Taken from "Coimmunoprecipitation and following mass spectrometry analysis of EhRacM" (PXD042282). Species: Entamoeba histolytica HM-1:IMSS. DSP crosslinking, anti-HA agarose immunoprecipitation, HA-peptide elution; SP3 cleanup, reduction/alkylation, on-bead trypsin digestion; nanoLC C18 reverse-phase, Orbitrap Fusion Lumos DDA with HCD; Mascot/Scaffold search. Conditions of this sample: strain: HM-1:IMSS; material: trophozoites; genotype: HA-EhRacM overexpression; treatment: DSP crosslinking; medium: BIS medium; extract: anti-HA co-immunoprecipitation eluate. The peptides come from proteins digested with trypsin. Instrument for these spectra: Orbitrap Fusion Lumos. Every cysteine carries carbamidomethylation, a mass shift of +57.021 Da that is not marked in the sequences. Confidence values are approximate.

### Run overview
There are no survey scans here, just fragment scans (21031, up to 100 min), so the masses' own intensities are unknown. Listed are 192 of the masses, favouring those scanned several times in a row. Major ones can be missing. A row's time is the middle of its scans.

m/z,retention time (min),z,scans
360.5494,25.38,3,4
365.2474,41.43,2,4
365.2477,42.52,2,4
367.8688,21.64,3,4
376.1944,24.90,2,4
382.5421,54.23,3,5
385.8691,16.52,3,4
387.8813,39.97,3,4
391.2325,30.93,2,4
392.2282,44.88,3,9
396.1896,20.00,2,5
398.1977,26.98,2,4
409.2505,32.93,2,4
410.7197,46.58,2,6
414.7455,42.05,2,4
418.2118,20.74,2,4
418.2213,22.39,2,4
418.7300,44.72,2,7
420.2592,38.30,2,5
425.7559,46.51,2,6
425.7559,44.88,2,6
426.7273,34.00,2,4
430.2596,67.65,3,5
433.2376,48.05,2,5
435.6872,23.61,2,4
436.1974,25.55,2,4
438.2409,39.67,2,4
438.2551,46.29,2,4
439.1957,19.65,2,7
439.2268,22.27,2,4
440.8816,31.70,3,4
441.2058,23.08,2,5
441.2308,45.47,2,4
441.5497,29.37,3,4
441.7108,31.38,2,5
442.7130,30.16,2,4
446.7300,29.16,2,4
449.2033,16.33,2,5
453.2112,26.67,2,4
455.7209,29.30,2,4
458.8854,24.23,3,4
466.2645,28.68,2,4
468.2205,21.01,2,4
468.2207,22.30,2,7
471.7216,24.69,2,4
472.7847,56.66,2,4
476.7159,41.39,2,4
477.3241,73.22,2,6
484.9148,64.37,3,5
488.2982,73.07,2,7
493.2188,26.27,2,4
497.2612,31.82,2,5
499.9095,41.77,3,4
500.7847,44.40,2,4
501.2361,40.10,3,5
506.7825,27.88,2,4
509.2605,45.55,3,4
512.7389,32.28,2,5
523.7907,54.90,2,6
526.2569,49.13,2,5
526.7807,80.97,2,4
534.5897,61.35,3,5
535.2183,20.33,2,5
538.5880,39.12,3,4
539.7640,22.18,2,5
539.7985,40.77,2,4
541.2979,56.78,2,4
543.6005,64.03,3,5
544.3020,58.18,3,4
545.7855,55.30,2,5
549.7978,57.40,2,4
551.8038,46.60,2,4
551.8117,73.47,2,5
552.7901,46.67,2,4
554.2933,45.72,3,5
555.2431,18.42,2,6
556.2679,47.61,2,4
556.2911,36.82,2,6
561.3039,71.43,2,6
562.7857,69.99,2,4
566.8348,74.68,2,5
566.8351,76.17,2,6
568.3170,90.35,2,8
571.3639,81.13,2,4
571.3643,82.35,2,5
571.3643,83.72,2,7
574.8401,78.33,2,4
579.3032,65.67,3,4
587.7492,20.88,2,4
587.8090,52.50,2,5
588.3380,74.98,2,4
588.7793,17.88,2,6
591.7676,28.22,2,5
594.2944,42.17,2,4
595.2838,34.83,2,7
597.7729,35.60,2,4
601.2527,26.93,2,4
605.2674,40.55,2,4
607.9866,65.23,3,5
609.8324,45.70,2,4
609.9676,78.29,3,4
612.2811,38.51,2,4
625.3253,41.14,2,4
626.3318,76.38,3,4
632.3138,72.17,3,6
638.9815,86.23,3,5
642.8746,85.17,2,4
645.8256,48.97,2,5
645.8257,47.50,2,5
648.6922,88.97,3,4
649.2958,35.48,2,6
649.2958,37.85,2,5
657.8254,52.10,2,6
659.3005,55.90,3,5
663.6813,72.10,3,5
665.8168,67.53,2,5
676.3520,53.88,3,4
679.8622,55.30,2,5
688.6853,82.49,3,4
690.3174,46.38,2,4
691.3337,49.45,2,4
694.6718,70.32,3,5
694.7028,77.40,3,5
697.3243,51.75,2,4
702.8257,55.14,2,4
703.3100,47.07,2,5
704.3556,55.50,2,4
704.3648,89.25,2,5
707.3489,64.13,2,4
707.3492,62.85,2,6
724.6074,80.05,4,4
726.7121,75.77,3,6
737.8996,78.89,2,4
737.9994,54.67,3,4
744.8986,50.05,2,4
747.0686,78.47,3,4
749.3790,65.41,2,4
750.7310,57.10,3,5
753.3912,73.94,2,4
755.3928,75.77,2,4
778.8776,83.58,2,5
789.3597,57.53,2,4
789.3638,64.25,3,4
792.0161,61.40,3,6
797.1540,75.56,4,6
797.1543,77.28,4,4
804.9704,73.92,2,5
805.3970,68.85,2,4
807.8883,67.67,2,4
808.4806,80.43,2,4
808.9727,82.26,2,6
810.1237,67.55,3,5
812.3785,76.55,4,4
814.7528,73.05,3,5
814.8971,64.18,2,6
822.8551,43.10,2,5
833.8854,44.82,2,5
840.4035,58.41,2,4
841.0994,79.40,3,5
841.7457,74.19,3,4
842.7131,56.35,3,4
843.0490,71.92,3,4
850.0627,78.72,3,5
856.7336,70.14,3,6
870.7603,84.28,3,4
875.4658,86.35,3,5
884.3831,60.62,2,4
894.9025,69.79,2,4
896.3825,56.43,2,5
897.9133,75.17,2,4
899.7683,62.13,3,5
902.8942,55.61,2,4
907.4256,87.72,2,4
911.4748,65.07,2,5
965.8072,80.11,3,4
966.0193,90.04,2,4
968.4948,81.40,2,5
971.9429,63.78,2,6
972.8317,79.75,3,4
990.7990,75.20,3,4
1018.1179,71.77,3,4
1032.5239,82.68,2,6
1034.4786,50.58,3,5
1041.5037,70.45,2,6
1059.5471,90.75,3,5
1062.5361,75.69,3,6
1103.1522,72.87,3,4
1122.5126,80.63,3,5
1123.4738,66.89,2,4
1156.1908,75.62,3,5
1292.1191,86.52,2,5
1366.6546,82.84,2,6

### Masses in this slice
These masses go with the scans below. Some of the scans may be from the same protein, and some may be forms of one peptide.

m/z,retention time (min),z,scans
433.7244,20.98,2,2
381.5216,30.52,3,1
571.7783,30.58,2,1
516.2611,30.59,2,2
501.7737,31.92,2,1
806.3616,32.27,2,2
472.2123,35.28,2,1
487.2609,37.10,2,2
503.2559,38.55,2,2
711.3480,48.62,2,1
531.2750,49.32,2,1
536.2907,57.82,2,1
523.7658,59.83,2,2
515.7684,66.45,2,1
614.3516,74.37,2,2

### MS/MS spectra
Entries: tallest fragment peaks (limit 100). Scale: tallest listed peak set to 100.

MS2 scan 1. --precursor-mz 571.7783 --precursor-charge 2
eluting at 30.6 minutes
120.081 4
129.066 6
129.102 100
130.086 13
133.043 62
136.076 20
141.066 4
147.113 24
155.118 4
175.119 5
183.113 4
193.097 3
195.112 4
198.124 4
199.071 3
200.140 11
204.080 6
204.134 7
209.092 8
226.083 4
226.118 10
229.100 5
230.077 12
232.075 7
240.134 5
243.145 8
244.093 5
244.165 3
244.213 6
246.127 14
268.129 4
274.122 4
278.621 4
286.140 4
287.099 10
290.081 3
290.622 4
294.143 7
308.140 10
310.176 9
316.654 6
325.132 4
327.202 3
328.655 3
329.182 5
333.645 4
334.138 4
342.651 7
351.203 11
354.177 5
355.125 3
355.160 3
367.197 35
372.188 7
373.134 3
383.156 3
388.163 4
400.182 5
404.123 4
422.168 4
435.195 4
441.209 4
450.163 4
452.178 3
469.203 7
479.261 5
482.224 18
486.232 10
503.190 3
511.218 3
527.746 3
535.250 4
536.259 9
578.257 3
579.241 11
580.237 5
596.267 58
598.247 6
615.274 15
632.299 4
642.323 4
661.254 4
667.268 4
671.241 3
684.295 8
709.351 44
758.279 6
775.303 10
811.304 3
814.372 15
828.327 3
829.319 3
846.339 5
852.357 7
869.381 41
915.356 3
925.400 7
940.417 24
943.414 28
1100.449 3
Ions assigned:
* 120.081 = imm. F
* 129.102 = y1-H2O+
* 130.086 = y1-NH3+
* 136.076 = imm. Y
* 147.113 = y1+
* 183.113 = b2-NH3+
* 200.140 = b2+
* 204.134 = y2+
* 329.182 = b3+
* 351.203 = y3+
* 388.163 = b7-NH3++
* 479.261 = y4+
* 527.746 = y9-NH3++
* 536.259 = y9++
* 642.323 = y5+
* 814.372 = y7+
* 925.400 = y8-H2O+
* 943.414 = y8+
Likeliest peptide: AKEGDYQFGK (confidence 0.99)
From: Myosin heavy chain (EHI_110180, C4LU72)
Likely also present: NKENECACINDGYK, 3+, precursor 572.24. Ions: b2+ 243.145, y2+ 310.176, y3+ 367.197, b3+ 372.188, y4+ 482.224, b4+ 486.232, y5+ 596.267, b5+ 615.274, y6+ 709.351, b6+ 775.303, b7+ 846.339, y7+ 869.381, y8+ 940.417, y9+ 1100.449

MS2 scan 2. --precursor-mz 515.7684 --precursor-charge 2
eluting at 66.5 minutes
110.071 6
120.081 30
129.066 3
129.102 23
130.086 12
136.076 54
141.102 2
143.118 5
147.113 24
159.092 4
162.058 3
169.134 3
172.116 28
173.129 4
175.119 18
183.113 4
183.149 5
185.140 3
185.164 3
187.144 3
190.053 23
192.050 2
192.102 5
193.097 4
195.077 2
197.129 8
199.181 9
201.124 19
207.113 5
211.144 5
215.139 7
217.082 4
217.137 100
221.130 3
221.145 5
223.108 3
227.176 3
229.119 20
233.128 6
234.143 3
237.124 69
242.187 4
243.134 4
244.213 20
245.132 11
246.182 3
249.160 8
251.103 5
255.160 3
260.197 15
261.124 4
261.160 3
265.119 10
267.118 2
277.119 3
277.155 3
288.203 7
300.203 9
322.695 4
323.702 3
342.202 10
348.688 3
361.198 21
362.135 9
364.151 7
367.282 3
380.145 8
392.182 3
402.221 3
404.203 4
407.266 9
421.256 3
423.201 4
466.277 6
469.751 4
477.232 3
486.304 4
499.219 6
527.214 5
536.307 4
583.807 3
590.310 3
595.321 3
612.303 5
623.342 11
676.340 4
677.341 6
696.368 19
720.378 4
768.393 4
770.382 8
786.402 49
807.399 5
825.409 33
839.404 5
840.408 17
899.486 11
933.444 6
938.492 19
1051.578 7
Ions assigned:
* 120.081 = imm. F
* 129.102 = y1-H2O+
* 130.086 = y1-NH3+
* 136.076 = imm. Y
* 147.113 = y1+
* 217.137 = a2+
* 242.187 = y2-H2O+
* 245.132 = b2+
* 260.197 = y2+
* 362.135 = int(YSE-H2O)
* 364.151 = int(SEF)
* 380.145 = int(YSE)
* 407.266 = y3+
* 477.232 = int(SEFL)
* 527.214 = int(YSEF)
* 536.307 = y4+
* 623.342 = y5+
* 768.393 = y6-H2O+
* 786.402 = y6+
* 899.486 = y7+
Likeliest peptide: MIYSEFLK (confidence 0.99)
From: Myosin heavy chain (EHI_110180, C4LU72)
Likely also present: TYIDLLETEYKR, 3+, precursor 515.27. Ions: y1+ 175.119, b2+ 265.119, y3+ 466.277, y4+ 595.321, y5+ 696.368, y6+ 825.409, y7+ 938.492, y8+ 1051.578

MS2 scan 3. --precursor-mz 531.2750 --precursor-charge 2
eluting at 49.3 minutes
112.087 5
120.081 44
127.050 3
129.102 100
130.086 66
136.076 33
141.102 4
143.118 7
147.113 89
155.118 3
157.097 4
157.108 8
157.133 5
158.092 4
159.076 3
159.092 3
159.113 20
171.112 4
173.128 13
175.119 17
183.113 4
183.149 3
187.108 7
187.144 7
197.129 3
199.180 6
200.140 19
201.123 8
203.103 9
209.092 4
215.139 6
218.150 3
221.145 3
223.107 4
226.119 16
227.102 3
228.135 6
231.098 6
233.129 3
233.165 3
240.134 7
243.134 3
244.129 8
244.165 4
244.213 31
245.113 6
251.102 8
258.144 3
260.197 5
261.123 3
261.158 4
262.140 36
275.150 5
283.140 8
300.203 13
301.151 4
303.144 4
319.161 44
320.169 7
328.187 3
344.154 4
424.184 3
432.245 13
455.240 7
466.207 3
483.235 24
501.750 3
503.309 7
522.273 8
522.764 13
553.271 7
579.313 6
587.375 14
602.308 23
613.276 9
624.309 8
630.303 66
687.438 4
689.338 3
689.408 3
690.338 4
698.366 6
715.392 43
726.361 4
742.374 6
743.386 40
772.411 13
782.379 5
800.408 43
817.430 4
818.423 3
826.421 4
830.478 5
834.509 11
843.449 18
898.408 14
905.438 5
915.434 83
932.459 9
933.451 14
Ions assigned:
* 112.087 = imm. R-NH3
* 120.081 = imm. F
* 129.102 = y1-H2O+
* 130.086 = y1-NH3+
* 136.076 = imm. Y
* 143.118 = int(LG-CO)
* 147.113 = y1+
* 171.112 = int(LG)
* 233.165 = int(FL-CO)
* 244.129 = y2-H2O+
* 245.113 = y2-NH3+
* 261.158 = int(FL)
* 262.140 = y2+
* 301.151 = y3-H2O+
* 303.144 = b2-NH3+
* 319.161 = y3+
* 320.169 = b2+
* 432.245 = y4+
* 455.240 = a3+
* 466.207 = b3-NH3+
* 483.235 = b3+
* 522.273 = precursor-H2O++
* 522.764 = precursor-NH3++
* 579.313 = y5+
* 602.308 = a4+
* 613.276 = b4-NH3+
* 630.303 = b4+
* 715.392 = a5+
* 726.361 = b5-NH3+
* 742.374 = y6+
* 743.386 = b5+
* 772.411 = a6+
* 800.408 = b6+
* 898.408 = b7-NH3+
* 905.438 = y7+
* 915.434 = b7+
Likeliest peptide: RYYFLGDK (confidence 0.99)
From: Myosin heavy chain (EHI_110180, C4LU72)

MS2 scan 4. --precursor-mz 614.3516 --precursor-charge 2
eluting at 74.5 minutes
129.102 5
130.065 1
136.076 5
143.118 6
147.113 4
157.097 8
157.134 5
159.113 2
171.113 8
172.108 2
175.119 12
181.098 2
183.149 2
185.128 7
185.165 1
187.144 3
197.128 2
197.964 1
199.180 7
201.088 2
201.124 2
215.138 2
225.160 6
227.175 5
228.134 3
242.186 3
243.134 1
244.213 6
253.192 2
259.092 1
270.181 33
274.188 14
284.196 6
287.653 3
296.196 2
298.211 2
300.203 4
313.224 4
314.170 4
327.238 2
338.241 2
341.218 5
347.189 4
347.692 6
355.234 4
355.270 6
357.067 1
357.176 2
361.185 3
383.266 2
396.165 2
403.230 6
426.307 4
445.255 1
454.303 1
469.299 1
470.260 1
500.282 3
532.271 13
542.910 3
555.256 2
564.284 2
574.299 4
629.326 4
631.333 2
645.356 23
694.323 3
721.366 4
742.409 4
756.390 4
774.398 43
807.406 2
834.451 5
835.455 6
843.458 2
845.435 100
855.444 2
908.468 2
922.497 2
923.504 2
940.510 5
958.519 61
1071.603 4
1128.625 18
Ions assigned:
* 129.102 = a2+
* 143.118 = int(GI-CO)
* 157.097 = b2+
* 157.134 = int(LA-CO)
* 171.113 = int(GI)
* 175.119 = y1+
* 185.128 = int(LA)
* 199.180 = int(IL-CO)
* 201.088 = int(AE)
* 215.138 = int(EI-CO)
* 227.175 = int(IL)
* 242.186 = a3+
* 243.134 = int(EI)
* 259.092 = int(EE)
* 270.181 = b3+
* 274.188 = y2+
* 284.196 = int(GIL)
* 298.211 = int(ILA)
* 314.170 = int(LAE)
* 355.234 = int(GILA)
* 355.270 = a4+
* 383.266 = b4+
* 403.230 = y3+
* 426.307 = a5+
* 454.303 = b5+
* 532.271 = y4+
* 645.356 = y5+
* 756.390 = y6-H2O+
* 774.398 = y6+
* 845.435 = y7+
* 940.510 = y8-H2O+
* 958.519 = y8+
* 1071.603 = y9+
* 1128.625 = y10+
Likeliest peptide: VGILAEIEEVR (confidence 0.99)
From: Myosin heavy chain (EHI_110180, C4LU72)

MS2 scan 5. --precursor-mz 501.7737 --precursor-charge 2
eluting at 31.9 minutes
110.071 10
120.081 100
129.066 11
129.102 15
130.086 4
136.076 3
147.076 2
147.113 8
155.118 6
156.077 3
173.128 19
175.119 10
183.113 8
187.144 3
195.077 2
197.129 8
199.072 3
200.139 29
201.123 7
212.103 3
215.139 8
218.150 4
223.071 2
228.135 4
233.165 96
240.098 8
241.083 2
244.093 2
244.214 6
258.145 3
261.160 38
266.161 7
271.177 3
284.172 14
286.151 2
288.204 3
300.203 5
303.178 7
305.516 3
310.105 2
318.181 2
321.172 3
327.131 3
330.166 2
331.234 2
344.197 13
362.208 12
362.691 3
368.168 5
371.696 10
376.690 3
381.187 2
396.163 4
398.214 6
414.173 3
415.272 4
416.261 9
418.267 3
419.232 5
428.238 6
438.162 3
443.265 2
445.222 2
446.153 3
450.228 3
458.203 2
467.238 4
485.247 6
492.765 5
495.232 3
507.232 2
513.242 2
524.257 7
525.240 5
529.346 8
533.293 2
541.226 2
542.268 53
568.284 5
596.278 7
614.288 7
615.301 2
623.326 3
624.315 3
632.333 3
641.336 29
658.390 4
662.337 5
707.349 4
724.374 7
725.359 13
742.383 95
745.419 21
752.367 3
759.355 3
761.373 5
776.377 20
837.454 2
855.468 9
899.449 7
Ions assigned:
* 110.071 = imm. H
* 120.081 = imm. F
* 129.102 = y1-H2O+
* 130.086 = y1-NH3+
* 147.113 = y1+
* 173.128 = int(TV-CO)
* 183.113 = int(TV-H2O)
* 187.144 = int(LT-CO)
* 197.129 = int(LT-H2O)
* 201.123 = int(TV)
* 215.139 = int(LT)
* 233.165 = a2+
* 258.145 = int(TVG)
* 261.160 = b2+
* 266.161 = y2-H2O+
* 284.172 = y2+
* 321.172 = y6++
* 344.197 = b3-H2O+
* 362.208 = b3+
* 362.691 = y7-H2O++
* 371.696 = y7++
* 381.187 = y3-NH3+
* 396.163 = int(GSNH)
* 398.214 = y3+
* 419.232 = y8-H2O++
* 428.238 = y8++
* 443.265 = b4-H2O+
* 467.238 = y4-H2O+
* 485.247 = y4+
* 492.765 = precursor-H2O++
* 524.257 = y5-H2O+
* 525.240 = y5-NH3+
* 542.268 = y5+
* 623.326 = y6-H2O+
* 624.315 = y6-NH3+
* 641.336 = y6+
* 724.374 = y7-H2O+
* 725.359 = y7-NH3+
* 742.383 = y7+
* 837.454 = y8-H2O+
* 855.468 = y8+
Likeliest peptide: FLTVGSNHK (confidence 0.99)
From: Myosin heavy chain (EHI_110180, C4LU72)

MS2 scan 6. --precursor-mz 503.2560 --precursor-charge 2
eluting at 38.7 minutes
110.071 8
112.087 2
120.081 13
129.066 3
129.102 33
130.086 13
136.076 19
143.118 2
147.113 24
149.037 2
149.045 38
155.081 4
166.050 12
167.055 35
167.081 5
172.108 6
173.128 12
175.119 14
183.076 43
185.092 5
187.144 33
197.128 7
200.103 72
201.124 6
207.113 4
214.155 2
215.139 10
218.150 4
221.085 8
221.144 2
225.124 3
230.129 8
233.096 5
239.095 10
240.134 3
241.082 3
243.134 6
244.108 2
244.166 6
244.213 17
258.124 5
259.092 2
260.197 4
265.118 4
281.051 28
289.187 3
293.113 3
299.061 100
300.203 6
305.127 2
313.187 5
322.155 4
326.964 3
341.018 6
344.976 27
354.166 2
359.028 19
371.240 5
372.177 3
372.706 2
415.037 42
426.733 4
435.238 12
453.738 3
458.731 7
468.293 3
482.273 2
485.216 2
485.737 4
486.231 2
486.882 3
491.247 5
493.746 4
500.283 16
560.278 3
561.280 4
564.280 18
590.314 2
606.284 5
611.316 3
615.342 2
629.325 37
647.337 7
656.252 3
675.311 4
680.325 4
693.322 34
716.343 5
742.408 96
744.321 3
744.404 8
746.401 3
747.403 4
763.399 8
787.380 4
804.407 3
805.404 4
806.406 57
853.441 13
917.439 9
Ions assigned:
* 112.087 = imm. R-NH3
* 172.108 = a2+
* 175.119 = y1+
* 183.076 = b2-NH3+
* 200.103 = b2+
* 305.127 = y2-NH3+
* 313.187 = b3+
* 322.155 = y2+
* 354.166 = int(LEE-H2O)
* 371.240 = y3-CH4SO+
* 372.177 = int(LEE)
* 435.238 = y3+
* 458.731 = y7-H2O++
* 500.283 = y4-CH4SO+
* 564.280 = y4+
* 629.325 = y5-CH4SO+
* 675.311 = y5-H2O+
* 693.322 = y5+
* 742.408 = y6-CH4SO+
* 806.406 = y6+
* 917.439 = y7-NH3+
Likeliest peptide: AQLEELM[+15.9949]R (confidence 0.99)
From: Myosin heavy chain (EHI_110180, C4LU72)

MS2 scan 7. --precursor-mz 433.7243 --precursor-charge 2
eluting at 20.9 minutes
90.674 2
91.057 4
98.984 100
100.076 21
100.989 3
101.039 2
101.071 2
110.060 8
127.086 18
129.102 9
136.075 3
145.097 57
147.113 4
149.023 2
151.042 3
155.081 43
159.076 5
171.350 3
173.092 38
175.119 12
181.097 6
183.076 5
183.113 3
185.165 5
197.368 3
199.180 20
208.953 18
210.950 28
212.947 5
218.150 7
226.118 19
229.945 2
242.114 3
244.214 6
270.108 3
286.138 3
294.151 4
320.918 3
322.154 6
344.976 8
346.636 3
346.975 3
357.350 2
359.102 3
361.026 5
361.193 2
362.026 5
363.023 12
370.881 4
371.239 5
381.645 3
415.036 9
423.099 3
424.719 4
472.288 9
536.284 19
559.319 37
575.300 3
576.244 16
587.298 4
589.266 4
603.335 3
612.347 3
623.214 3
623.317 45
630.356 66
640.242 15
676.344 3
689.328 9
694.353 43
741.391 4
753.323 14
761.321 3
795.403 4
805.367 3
Ions assigned:
* 145.097 = a2+
* 155.081 = b2-H2O+
* 173.092 = b2+
* 175.119 = y1+
* 226.118 = b3-H2O+
* 322.154 = y2+
* 371.239 = y3-CH4SO+
* 424.719 = precursor-H2O++
* 472.288 = y4-CH4SO+
* 536.284 = y4+
* 559.319 = y5-CH4SO+
* 623.317 = y5+
* 630.356 = y6-CH4SO+
* 676.344 = y6-H2O+
* 694.353 = y6+
* 795.403 = y7+
Likeliest peptide: ATASTLM[+15.9949]R (confidence 0.99)
From: Myosin heavy chain (EHI_110180, C4LU72)

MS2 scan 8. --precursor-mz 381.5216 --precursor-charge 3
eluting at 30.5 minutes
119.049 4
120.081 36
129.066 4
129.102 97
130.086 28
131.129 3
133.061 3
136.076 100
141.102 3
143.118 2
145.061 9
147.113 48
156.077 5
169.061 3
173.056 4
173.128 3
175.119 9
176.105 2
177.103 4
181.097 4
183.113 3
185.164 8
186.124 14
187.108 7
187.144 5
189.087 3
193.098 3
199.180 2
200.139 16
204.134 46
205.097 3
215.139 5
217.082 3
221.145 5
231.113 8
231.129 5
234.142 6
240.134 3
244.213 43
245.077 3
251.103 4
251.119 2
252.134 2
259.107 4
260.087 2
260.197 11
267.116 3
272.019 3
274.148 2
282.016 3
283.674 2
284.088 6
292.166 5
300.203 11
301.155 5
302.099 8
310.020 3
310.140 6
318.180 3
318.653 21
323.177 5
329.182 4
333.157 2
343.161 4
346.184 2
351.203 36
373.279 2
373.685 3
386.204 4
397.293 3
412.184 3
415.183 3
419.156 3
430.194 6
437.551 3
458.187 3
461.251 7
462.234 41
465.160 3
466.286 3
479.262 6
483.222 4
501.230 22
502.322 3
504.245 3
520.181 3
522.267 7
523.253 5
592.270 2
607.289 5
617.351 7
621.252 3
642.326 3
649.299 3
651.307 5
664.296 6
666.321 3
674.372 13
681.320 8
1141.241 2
The same neutral mass as scan 1, in a different charge state and at about the same time. The peaks in common include scan 1's b2+, b3+, y1+, y2+, y3+, y4+ and y5+.
Ions assigned:
* 120.081 = imm. F
* 129.102 = y1-H2O+
* 130.086 = y1-NH3+
* 136.076 = imm. Y
* 145.061 = int(GD-CO)
* 147.113 = y1+
* 173.056 = int(GD)
* 176.105 = y3++
* 177.103 = int(FG-CO)
* 183.113 = b2-NH3+
* 186.124 = y2-H2O+
* 187.108 = y2-NH3+
* 200.139 = b2+
* 204.134 = y2+
* 205.097 = int(FG)
* 240.134 = y4++
* 251.119 = b5++
* 284.088 = int(EGD-H2O)
* 302.099 = int(EGD)
* 329.182 = b3+
* 333.157 = int(QFG)
* 351.203 = y3+
* 386.204 = b4+
* 430.194 = int(KEGD)
* 461.251 = y4-H2O+
* 462.234 = y4-NH3+
* 465.160 = int(EGDY)
* 479.262 = y4+
* 483.222 = b5-H2O+
* 501.230 = b5+
* 642.326 = y5+
* 664.296 = b6+
Likeliest peptide: AKEGDYQFGK (confidence 0.99)
From: Myosin heavy chain (EHI_110180, C4LU72)

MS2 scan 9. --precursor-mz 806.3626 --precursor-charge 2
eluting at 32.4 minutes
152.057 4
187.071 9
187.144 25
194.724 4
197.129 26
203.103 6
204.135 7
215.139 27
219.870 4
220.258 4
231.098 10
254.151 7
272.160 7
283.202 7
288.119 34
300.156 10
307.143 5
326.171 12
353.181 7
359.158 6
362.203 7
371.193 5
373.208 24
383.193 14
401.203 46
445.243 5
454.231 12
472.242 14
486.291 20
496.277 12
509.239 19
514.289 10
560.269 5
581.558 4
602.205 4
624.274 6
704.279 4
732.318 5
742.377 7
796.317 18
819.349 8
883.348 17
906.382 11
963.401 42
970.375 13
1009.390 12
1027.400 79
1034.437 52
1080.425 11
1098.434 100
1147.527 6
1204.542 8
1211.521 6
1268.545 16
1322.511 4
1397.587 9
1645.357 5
Ions assigned:
* 187.071 = int(EG)
* 187.144 = a2+
* 197.129 = b2-H2O+
* 203.103 = int(TE-CO)
* 204.135 = y2+
* 215.139 = b2+
* 231.098 = int(TE)
* 288.119 = int(TEG)
* 300.156 = int(EGI)
* 326.171 = b3-H2O+
* 362.203 = y4+
* 371.193 = int(EGIA)
* 373.208 = a4+
* 383.193 = b4-H2O+
* 401.203 = b4+
* 445.243 = y5-CH4SO+
* 486.291 = a5+
* 496.277 = b5-H2O+
* 509.239 = y5+
* 514.289 = b5+
* 560.269 = y6-CH4SO+
* 732.318 = y8-CH4SO+
* 796.317 = y8+
* 819.349 = y9-CH4SO+
* 883.348 = y9+
* 906.382 = y10-CH4SO+
* 963.401 = y11-CH4SO+
* 970.375 = y10+
* 1009.390 = y11-H2O+
* 1027.400 = y11+
* 1034.437 = y12-CH4SO+
* 1080.425 = y12-H2O+
* 1098.434 = y12+
* 1147.527 = y13-CH4SO+
* 1204.542 = y14-CH4SO+
* 1211.521 = y13+
* 1268.545 = y14+
* 1397.587 = y15+
Likeliest peptide: ITEGIAGSSGDDM[+15.9949]GTGK (confidence 0.99)
From: Myosin heavy chain (EHI_110180, C4LU72)

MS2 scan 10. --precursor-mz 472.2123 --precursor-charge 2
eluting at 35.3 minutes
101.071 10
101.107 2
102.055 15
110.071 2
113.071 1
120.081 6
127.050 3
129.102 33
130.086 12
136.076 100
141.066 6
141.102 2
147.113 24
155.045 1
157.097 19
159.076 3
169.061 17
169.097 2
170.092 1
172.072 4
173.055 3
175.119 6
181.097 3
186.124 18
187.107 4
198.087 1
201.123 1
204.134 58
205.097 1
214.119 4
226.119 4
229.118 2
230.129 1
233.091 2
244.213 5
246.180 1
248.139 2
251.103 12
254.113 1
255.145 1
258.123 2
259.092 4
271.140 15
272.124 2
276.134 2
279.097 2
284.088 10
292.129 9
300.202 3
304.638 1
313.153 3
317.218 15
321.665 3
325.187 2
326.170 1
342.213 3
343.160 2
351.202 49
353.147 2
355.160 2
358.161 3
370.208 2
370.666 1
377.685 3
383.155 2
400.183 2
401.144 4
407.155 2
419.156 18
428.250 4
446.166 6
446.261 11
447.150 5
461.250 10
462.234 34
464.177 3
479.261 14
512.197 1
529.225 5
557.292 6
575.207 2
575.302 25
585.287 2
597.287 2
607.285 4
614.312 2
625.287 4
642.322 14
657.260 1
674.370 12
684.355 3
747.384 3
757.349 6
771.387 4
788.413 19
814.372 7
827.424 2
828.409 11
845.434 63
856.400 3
Against scan 1, this peptide measures about 199.13 Da lighter. Recurring here: scan 1's y1+, y2+, y3+, y4+, y5+ and y7+.
Ions assigned:
* 101.071 = imm. Q
* 101.107 = imm. K
* 102.055 = a1+
* 120.081 = imm. F
* 129.102 = y1-H2O+
* 130.086 = y1-NH3+
* 136.076 = imm. Y
* 147.113 = y1+
* 159.076 = a2+
* 169.061 = b2-H2O+
* 173.055 = int(GD)
* 186.124 = y2-H2O+
* 187.107 = y2-NH3+
* 204.134 = y2+
* 205.097 = int(FG)
* 248.139 = int(QF-CO)
* 251.103 = int(DY-CO)
* 276.134 = int(QF)
* 279.097 = int(DY)
* 284.088 = b3-H2O+
* 292.129 = int(YQ)
* 313.153 = y5-NH3++
* 321.665 = y5++
* 351.202 = y3+
* 370.666 = y6-NH3++
* 407.155 = int(DYQ)
* 447.150 = b4-H2O+
* 461.250 = y4-H2O+
* 462.234 = y4-NH3+
* 464.177 = int(GDYQ)
* 479.261 = y4+
* 575.207 = b5-H2O+
* 642.322 = y5+
* 757.349 = y6+
* 814.372 = y7+
Likeliest peptide: EGDYQFGK (confidence 0.99)
From: Myosin heavy chain (EHI_110180, C4LU72)
Likely also present: VGNVEELGK, 2+, precursor 472.76. Ions: b2+ 157.097, b3+ 271.140, y3+ 317.218, b4+ 370.208, y4+ 446.261, y5+ 575.302, y6+ 674.370, y7+ 788.413, y8+ 845.434

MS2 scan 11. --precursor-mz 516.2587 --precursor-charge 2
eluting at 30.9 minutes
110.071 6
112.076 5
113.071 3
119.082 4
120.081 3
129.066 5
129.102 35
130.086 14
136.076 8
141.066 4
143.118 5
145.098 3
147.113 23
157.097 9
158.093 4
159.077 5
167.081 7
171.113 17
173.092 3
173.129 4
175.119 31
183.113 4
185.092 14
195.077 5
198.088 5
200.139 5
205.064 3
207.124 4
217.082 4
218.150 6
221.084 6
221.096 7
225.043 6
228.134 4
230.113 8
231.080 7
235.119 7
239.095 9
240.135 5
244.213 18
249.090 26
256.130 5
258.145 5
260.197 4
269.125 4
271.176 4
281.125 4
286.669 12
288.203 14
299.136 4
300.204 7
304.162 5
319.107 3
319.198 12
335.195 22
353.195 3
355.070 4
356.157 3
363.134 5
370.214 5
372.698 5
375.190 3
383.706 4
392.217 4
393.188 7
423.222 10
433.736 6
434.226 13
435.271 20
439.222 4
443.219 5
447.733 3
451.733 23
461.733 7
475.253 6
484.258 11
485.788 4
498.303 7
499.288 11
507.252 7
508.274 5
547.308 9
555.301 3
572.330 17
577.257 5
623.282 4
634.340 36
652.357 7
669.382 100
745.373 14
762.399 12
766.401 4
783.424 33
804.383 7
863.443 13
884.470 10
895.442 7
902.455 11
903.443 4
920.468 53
Ions assigned:
* 110.071 = imm. H
* 120.081 = imm. F
* 158.093 = y1-NH3+
* 175.119 = y1+
* 185.092 = b2-CH4SO+
* 221.096 = a2+
* 231.080 = b2-H2O+
* 249.090 = b2+
* 271.176 = y2-NH3+
* 286.669 = y4++
* 288.203 = y2+
* 299.136 = b3-CH4SO+
* 335.195 = y5++
* 363.134 = b3+
* 383.706 = y6-NH3++
* 392.217 = y6++
* 433.736 = y7-H2O++
* 434.226 = y7-NH3++
* 435.271 = y3+
* 484.258 = precursor-CH4SO++
* 507.252 = precursor-H2O++
* 555.301 = y4-NH3+
* 572.330 = y4+
* 652.357 = y5-NH3+
* 669.382 = y5+
* 766.401 = y6-NH3+
* 783.424 = y6+
* 884.470 = y7+
Likeliest peptide: M[+15.9949]TNPHFIR (confidence 0.99)
From: Myosin heavy chain (EHI_110180, C4LU72)

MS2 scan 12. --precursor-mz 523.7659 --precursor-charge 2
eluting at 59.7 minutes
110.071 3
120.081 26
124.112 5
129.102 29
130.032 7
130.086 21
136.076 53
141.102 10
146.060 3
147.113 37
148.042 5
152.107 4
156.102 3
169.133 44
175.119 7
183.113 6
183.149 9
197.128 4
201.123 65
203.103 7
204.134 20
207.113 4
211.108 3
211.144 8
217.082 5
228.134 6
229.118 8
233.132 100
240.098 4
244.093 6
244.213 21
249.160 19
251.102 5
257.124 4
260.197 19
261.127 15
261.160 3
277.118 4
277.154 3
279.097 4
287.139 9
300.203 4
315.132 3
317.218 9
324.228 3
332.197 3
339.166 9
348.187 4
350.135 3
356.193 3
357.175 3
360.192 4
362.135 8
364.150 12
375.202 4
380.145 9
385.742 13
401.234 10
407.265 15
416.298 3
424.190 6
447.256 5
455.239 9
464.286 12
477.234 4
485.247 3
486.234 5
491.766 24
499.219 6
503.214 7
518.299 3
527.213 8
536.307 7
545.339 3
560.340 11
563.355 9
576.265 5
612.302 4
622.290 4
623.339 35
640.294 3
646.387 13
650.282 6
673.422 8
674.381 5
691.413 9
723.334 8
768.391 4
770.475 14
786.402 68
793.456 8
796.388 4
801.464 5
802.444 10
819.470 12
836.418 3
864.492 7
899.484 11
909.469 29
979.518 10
Relative to scan 2, the neutral mass is about 15.99 Da heavier. The peaks in common include scan 2's y1+, y2+, y3+, y4+, y5+, y6+ and y7+. Moved by the same mass: that scan's b2+ to 261.127.
Ions assigned:
* 120.081 = imm. F
* 129.102 = y1-H2O+
* 130.086 = y1-NH3+
* 136.076 = imm. Y
* 147.113 = y1+
* 197.128 = b2-CH4SO+
* 233.132 = a2+
* 260.197 = y2+
* 261.127 = b2+
* 360.192 = b3-CH4SO+
* 362.135 = int(YSE-H2O)
* 364.150 = int(SEF)
* 380.145 = int(YSE)
* 407.265 = y3+
* 424.190 = b3+
* 477.234 = int(SEFL)
* 491.766 = precursor-CH4SO++
* 518.299 = y4-H2O+
* 527.213 = int(YSEF)
* 536.307 = y4+
* 576.265 = b5-CH4SO+
* 623.339 = y5+
* 723.334 = b6-CH4SO+
* 768.391 = y6-H2O+
* 786.402 = y6+
* 836.418 = b7-CH4SO+
* 899.484 = y7+
Likeliest peptide: M[+15.9949]IYSEFLK (confidence 0.99)
From: Myosin heavy chain (EHI_110180, C4LU72)
Likely also present: DIQQVFIGK, 2+, precursor 524.30. Ions: y2+ 204.134, b2+ 229.118, y3+ 317.218, b3+ 357.175, y4+ 464.286, y5+ 563.355, y6+ 691.413, y7+ 819.470

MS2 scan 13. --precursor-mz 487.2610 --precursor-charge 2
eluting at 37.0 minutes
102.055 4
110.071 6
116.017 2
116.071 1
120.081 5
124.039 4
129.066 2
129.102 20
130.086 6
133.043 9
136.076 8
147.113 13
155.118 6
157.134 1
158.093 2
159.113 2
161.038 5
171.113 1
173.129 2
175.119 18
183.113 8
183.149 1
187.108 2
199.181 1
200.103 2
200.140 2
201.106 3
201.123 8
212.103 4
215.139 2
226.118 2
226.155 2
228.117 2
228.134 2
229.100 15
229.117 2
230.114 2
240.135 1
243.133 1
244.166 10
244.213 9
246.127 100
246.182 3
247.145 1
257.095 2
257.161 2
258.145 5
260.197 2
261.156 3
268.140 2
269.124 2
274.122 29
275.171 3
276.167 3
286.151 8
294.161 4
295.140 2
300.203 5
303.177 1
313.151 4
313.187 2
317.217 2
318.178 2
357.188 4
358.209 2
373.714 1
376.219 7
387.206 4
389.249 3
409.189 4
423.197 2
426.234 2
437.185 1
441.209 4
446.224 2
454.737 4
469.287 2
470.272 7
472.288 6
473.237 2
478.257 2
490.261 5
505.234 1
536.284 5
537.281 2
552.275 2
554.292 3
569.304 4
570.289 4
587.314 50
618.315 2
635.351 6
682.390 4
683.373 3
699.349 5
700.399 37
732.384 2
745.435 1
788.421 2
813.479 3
Ions assigned:
* 129.102 = y1-H2O+
* 130.086 = y1-NH3+
* 133.043 = a1+
* 147.113 = y1+
* 212.103 = int(PN)
* 230.114 = int(TQ)
* 246.127 = a2+
* 257.161 = y2-H2O+
* 258.145 = y2-NH3+
* 274.122 = b2+
* 275.171 = y2+
* 294.161 = y5++
* 295.140 = int(PNT-H2O)
* 313.151 = int(PNT)
* 358.209 = y3-H2O+
* 376.219 = y3+
* 387.206 = b3+
* 426.234 = int(LPNT)
* 441.209 = int(PNTQ)
* 473.237 = y4-NH3+
* 478.257 = precursor-H2O++
* 490.261 = y4+
* 569.304 = y5-H2O+
* 570.289 = y5-NH3+
* 587.314 = y5+
* 682.390 = y6-H2O+
* 683.373 = y6-NH3+
* 699.349 = b6+
* 700.399 = y6+
* 813.479 = y7+
Likeliest peptide: CILPNTQK (confidence 0.99)
From: Myosin heavy chain (EHI_110180, C4LU72)

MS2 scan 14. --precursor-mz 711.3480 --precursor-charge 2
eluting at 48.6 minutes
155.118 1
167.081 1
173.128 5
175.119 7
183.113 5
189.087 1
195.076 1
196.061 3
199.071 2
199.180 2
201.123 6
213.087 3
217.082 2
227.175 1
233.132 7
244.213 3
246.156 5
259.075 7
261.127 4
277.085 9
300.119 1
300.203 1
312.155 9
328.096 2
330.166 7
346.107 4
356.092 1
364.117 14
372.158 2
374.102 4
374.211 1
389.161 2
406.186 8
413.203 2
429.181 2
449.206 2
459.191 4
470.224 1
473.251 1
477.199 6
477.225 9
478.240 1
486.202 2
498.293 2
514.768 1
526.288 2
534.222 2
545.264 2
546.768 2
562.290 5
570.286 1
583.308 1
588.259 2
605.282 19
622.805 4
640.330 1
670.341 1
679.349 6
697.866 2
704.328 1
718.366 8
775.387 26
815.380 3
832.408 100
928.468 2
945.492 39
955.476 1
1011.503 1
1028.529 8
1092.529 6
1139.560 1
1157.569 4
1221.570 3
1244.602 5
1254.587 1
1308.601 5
Ions assigned:
* 173.128 = a2+
* 175.119 = y1+
* 183.113 = b2-H2O+
* 189.087 = int(SE-CO)
* 199.071 = int(SE-H2O)
* 201.123 = b2+
* 217.082 = int(SE)
* 233.132 = int(M[+15.9949]L-CO)
* 246.156 = y2+
* 259.075 = int(EM[+15.9949]-H2O)
* 261.127 = int(M[+15.9949]L)
* 277.085 = int(EM[+15.9949])
* 312.155 = b3-H2O+
* 330.166 = b3+
* 346.107 = int(SEM[+15.9949]-H2O)
* 364.117 = int(SEM[+15.9949])
* 389.161 = y3-NH3+
* 406.186 = y3+
* 413.203 = b4-CH4SO+
* 449.206 = a4+
* 459.191 = b4-H2O+
* 473.251 = y9++
* 477.199 = b4+
* 477.225 = y4+
* 514.768 = y10-CH4SO++
* 526.288 = b5-CH4SO+
* 546.768 = y10++
* 583.308 = b6-CH4SO+
* 588.259 = y5-NH3+
* 605.282 = y5+
* 640.330 = b7-CH4SO+
* 679.349 = precursor-CH4SO++
* 704.328 = b7+
* 718.366 = y6+
* 775.387 = y7+
* 815.380 = y8-NH3+
* 832.408 = y8+
* 928.468 = y9-NH3+
* 945.492 = y9+
* 1028.529 = y10-CH4SO+
* 1092.529 = y10+
* 1157.569 = y11-CH4SO+
* 1221.570 = y11+
* 1244.602 = y12-CH4SO+
* 1308.601 = y12+
Likeliest peptide: ISEM[+15.9949]LGGLQACAR (confidence 0.99)
From: Myosin heavy chain (EHI_110180, C4LU72)

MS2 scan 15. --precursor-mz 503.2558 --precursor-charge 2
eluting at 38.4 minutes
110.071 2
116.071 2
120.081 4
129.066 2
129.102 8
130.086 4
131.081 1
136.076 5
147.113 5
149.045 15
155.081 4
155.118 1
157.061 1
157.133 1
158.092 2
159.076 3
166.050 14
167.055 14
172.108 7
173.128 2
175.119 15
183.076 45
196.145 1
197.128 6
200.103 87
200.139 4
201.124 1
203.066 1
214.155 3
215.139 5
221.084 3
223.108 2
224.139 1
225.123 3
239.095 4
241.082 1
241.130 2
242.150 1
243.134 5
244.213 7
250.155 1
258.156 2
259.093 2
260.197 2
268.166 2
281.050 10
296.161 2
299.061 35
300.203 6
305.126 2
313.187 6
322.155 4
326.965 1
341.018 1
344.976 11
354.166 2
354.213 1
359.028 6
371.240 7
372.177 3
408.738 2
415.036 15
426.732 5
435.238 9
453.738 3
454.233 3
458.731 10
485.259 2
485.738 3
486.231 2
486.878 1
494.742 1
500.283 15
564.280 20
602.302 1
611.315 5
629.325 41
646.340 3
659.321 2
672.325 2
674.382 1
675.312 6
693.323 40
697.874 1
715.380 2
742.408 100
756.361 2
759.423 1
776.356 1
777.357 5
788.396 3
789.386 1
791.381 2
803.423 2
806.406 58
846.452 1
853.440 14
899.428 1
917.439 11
The same precursor as scan 6 and at about the same time. Recurring here: scan 6's b2+, b3+, y1+, y2+, y3+, y4+, y5+ and y6+.
Ions assigned:
* 158.092 = y1-NH3+
* 172.108 = a2+
* 175.119 = y1+
* 183.076 = b2-NH3+
* 200.103 = b2+
* 214.155 = int(QL-CO)
* 215.139 = int(LE-CO)
* 225.123 = int(LE-H2O)
* 241.082 = int(EE-H2O)
* 242.150 = int(QL)
* 243.134 = int(LE)
* 258.156 = y2-CH4SO+
* 259.093 = int(EE)
* 296.161 = b3-NH3+
* 305.126 = y2-NH3+
* 313.187 = b3+
* 322.155 = y2+
* 354.166 = int(LEE-H2O)
* 371.240 = y3-CH4SO+
* 372.177 = int(LEE)
* 435.238 = y3+
* 458.731 = y7-H2O++
* 485.259 = int(LEEL)
* 494.742 = precursor-NH3++
* 500.283 = y4-CH4SO+
* 564.280 = y4+
* 629.325 = y5-CH4SO+
* 675.312 = y5-H2O+
* 693.323 = y5+
* 742.408 = y6-CH4SO+
* 788.396 = y6-H2O+
* 789.386 = y6-NH3+
* 806.406 = y6+
* 917.439 = y7-NH3+
Likeliest peptide: AQLEELM[+15.9949]R (confidence 0.99)
From: Myosin heavy chain (EHI_110180, C4LU72)

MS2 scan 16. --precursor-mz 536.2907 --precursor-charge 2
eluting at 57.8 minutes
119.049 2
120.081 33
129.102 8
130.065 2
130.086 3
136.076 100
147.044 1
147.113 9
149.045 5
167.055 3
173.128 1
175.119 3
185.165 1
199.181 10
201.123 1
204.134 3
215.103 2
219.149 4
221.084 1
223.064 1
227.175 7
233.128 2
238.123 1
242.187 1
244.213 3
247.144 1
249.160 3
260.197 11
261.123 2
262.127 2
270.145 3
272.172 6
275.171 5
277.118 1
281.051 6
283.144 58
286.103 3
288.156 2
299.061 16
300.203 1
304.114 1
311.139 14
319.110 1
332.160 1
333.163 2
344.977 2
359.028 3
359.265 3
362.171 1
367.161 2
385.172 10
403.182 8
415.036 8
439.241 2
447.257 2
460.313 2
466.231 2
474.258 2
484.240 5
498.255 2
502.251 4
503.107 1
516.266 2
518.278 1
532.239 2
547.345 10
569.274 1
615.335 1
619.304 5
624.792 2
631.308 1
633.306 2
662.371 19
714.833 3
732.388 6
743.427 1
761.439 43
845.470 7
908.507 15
Ions assigned:
* 120.081 = imm. F
* 129.102 = y1-H2O+
* 130.086 = y1-NH3+
* 136.076 = imm. Y
* 147.113 = y1+
* 173.128 = int(TV-CO)
* 201.123 = int(TV)
* 215.103 = int(VD)
* 219.149 = int(FV-CO)
* 242.187 = y2-H2O+
* 247.144 = int(FV)
* 260.197 = y2+
* 270.145 = int(STV-H2O)
* 283.144 = a2+
* 286.103 = int(DST-H2O)
* 288.156 = int(STV)
* 304.114 = int(DST)
* 311.139 = b2+
* 359.265 = y3+
* 362.171 = int(FVD)
* 403.182 = int(VDST)
* 460.313 = y4+
* 547.345 = y5+
* 662.371 = y6+
* 743.427 = y7-H2O+
* 761.439 = y7+
* 908.507 = y8+
Likeliest peptide: YFVDSTVLK (confidence 0.99)
From: Myosin heavy chain (EHI_110180, C4LU72)

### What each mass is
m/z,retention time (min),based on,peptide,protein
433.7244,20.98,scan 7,ATASTLM[+15.9949]R,Myosin heavy chain (C4LU72)
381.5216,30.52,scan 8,AKEGDYQFGK,Myosin heavy chain (C4LU72)
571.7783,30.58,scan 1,AKEGDYQFGK,Myosin heavy chain (C4LU72)
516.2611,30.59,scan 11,M[+15.9949]TNPHFIR,Myosin heavy chain (C4LU72)
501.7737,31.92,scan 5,FLTVGSNHK,Myosin heavy chain (C4LU72)
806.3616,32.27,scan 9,ITEGIAGSSGDDM[+15.9949]GTGK,Myosin heavy chain (C4LU72)
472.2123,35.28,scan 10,EGDYQFGK,Myosin heavy chain (C4LU72)
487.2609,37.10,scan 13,CILPNTQK,Myosin heavy chain (C4LU72)
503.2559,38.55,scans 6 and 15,AQLEELM[+15.9949]R,Myosin heavy chain (C4LU72)
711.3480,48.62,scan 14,ISEM[+15.9949]LGGLQACAR,Myosin heavy chain (C4LU72)
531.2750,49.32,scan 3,RYYFLGDK,Myosin heavy chain (C4LU72)
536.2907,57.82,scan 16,YFVDSTVLK,Myosin heavy chain (C4LU72)
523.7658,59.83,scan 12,M[+15.9949]IYSEFLK,Myosin heavy chain (C4LU72)
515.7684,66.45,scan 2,MIYSEFLK,Myosin heavy chain (C4LU72)
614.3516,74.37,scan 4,VGILAEIEEVR,Myosin heavy chain (C4LU72)

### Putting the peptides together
- Scans 1, 2, 3, 4, 5, 6, 7, 8, 9, 10, 11, 12, 13, 14, 15 and 16: 13 peptides of Myosin heavy chain (EHI_110180, C4LU72). These scans cover residues 638-654, 662-678, 682-697, 701-709, 731-746, 756-763, 777-786, 793-803 and 807-819 of its 2151 residues.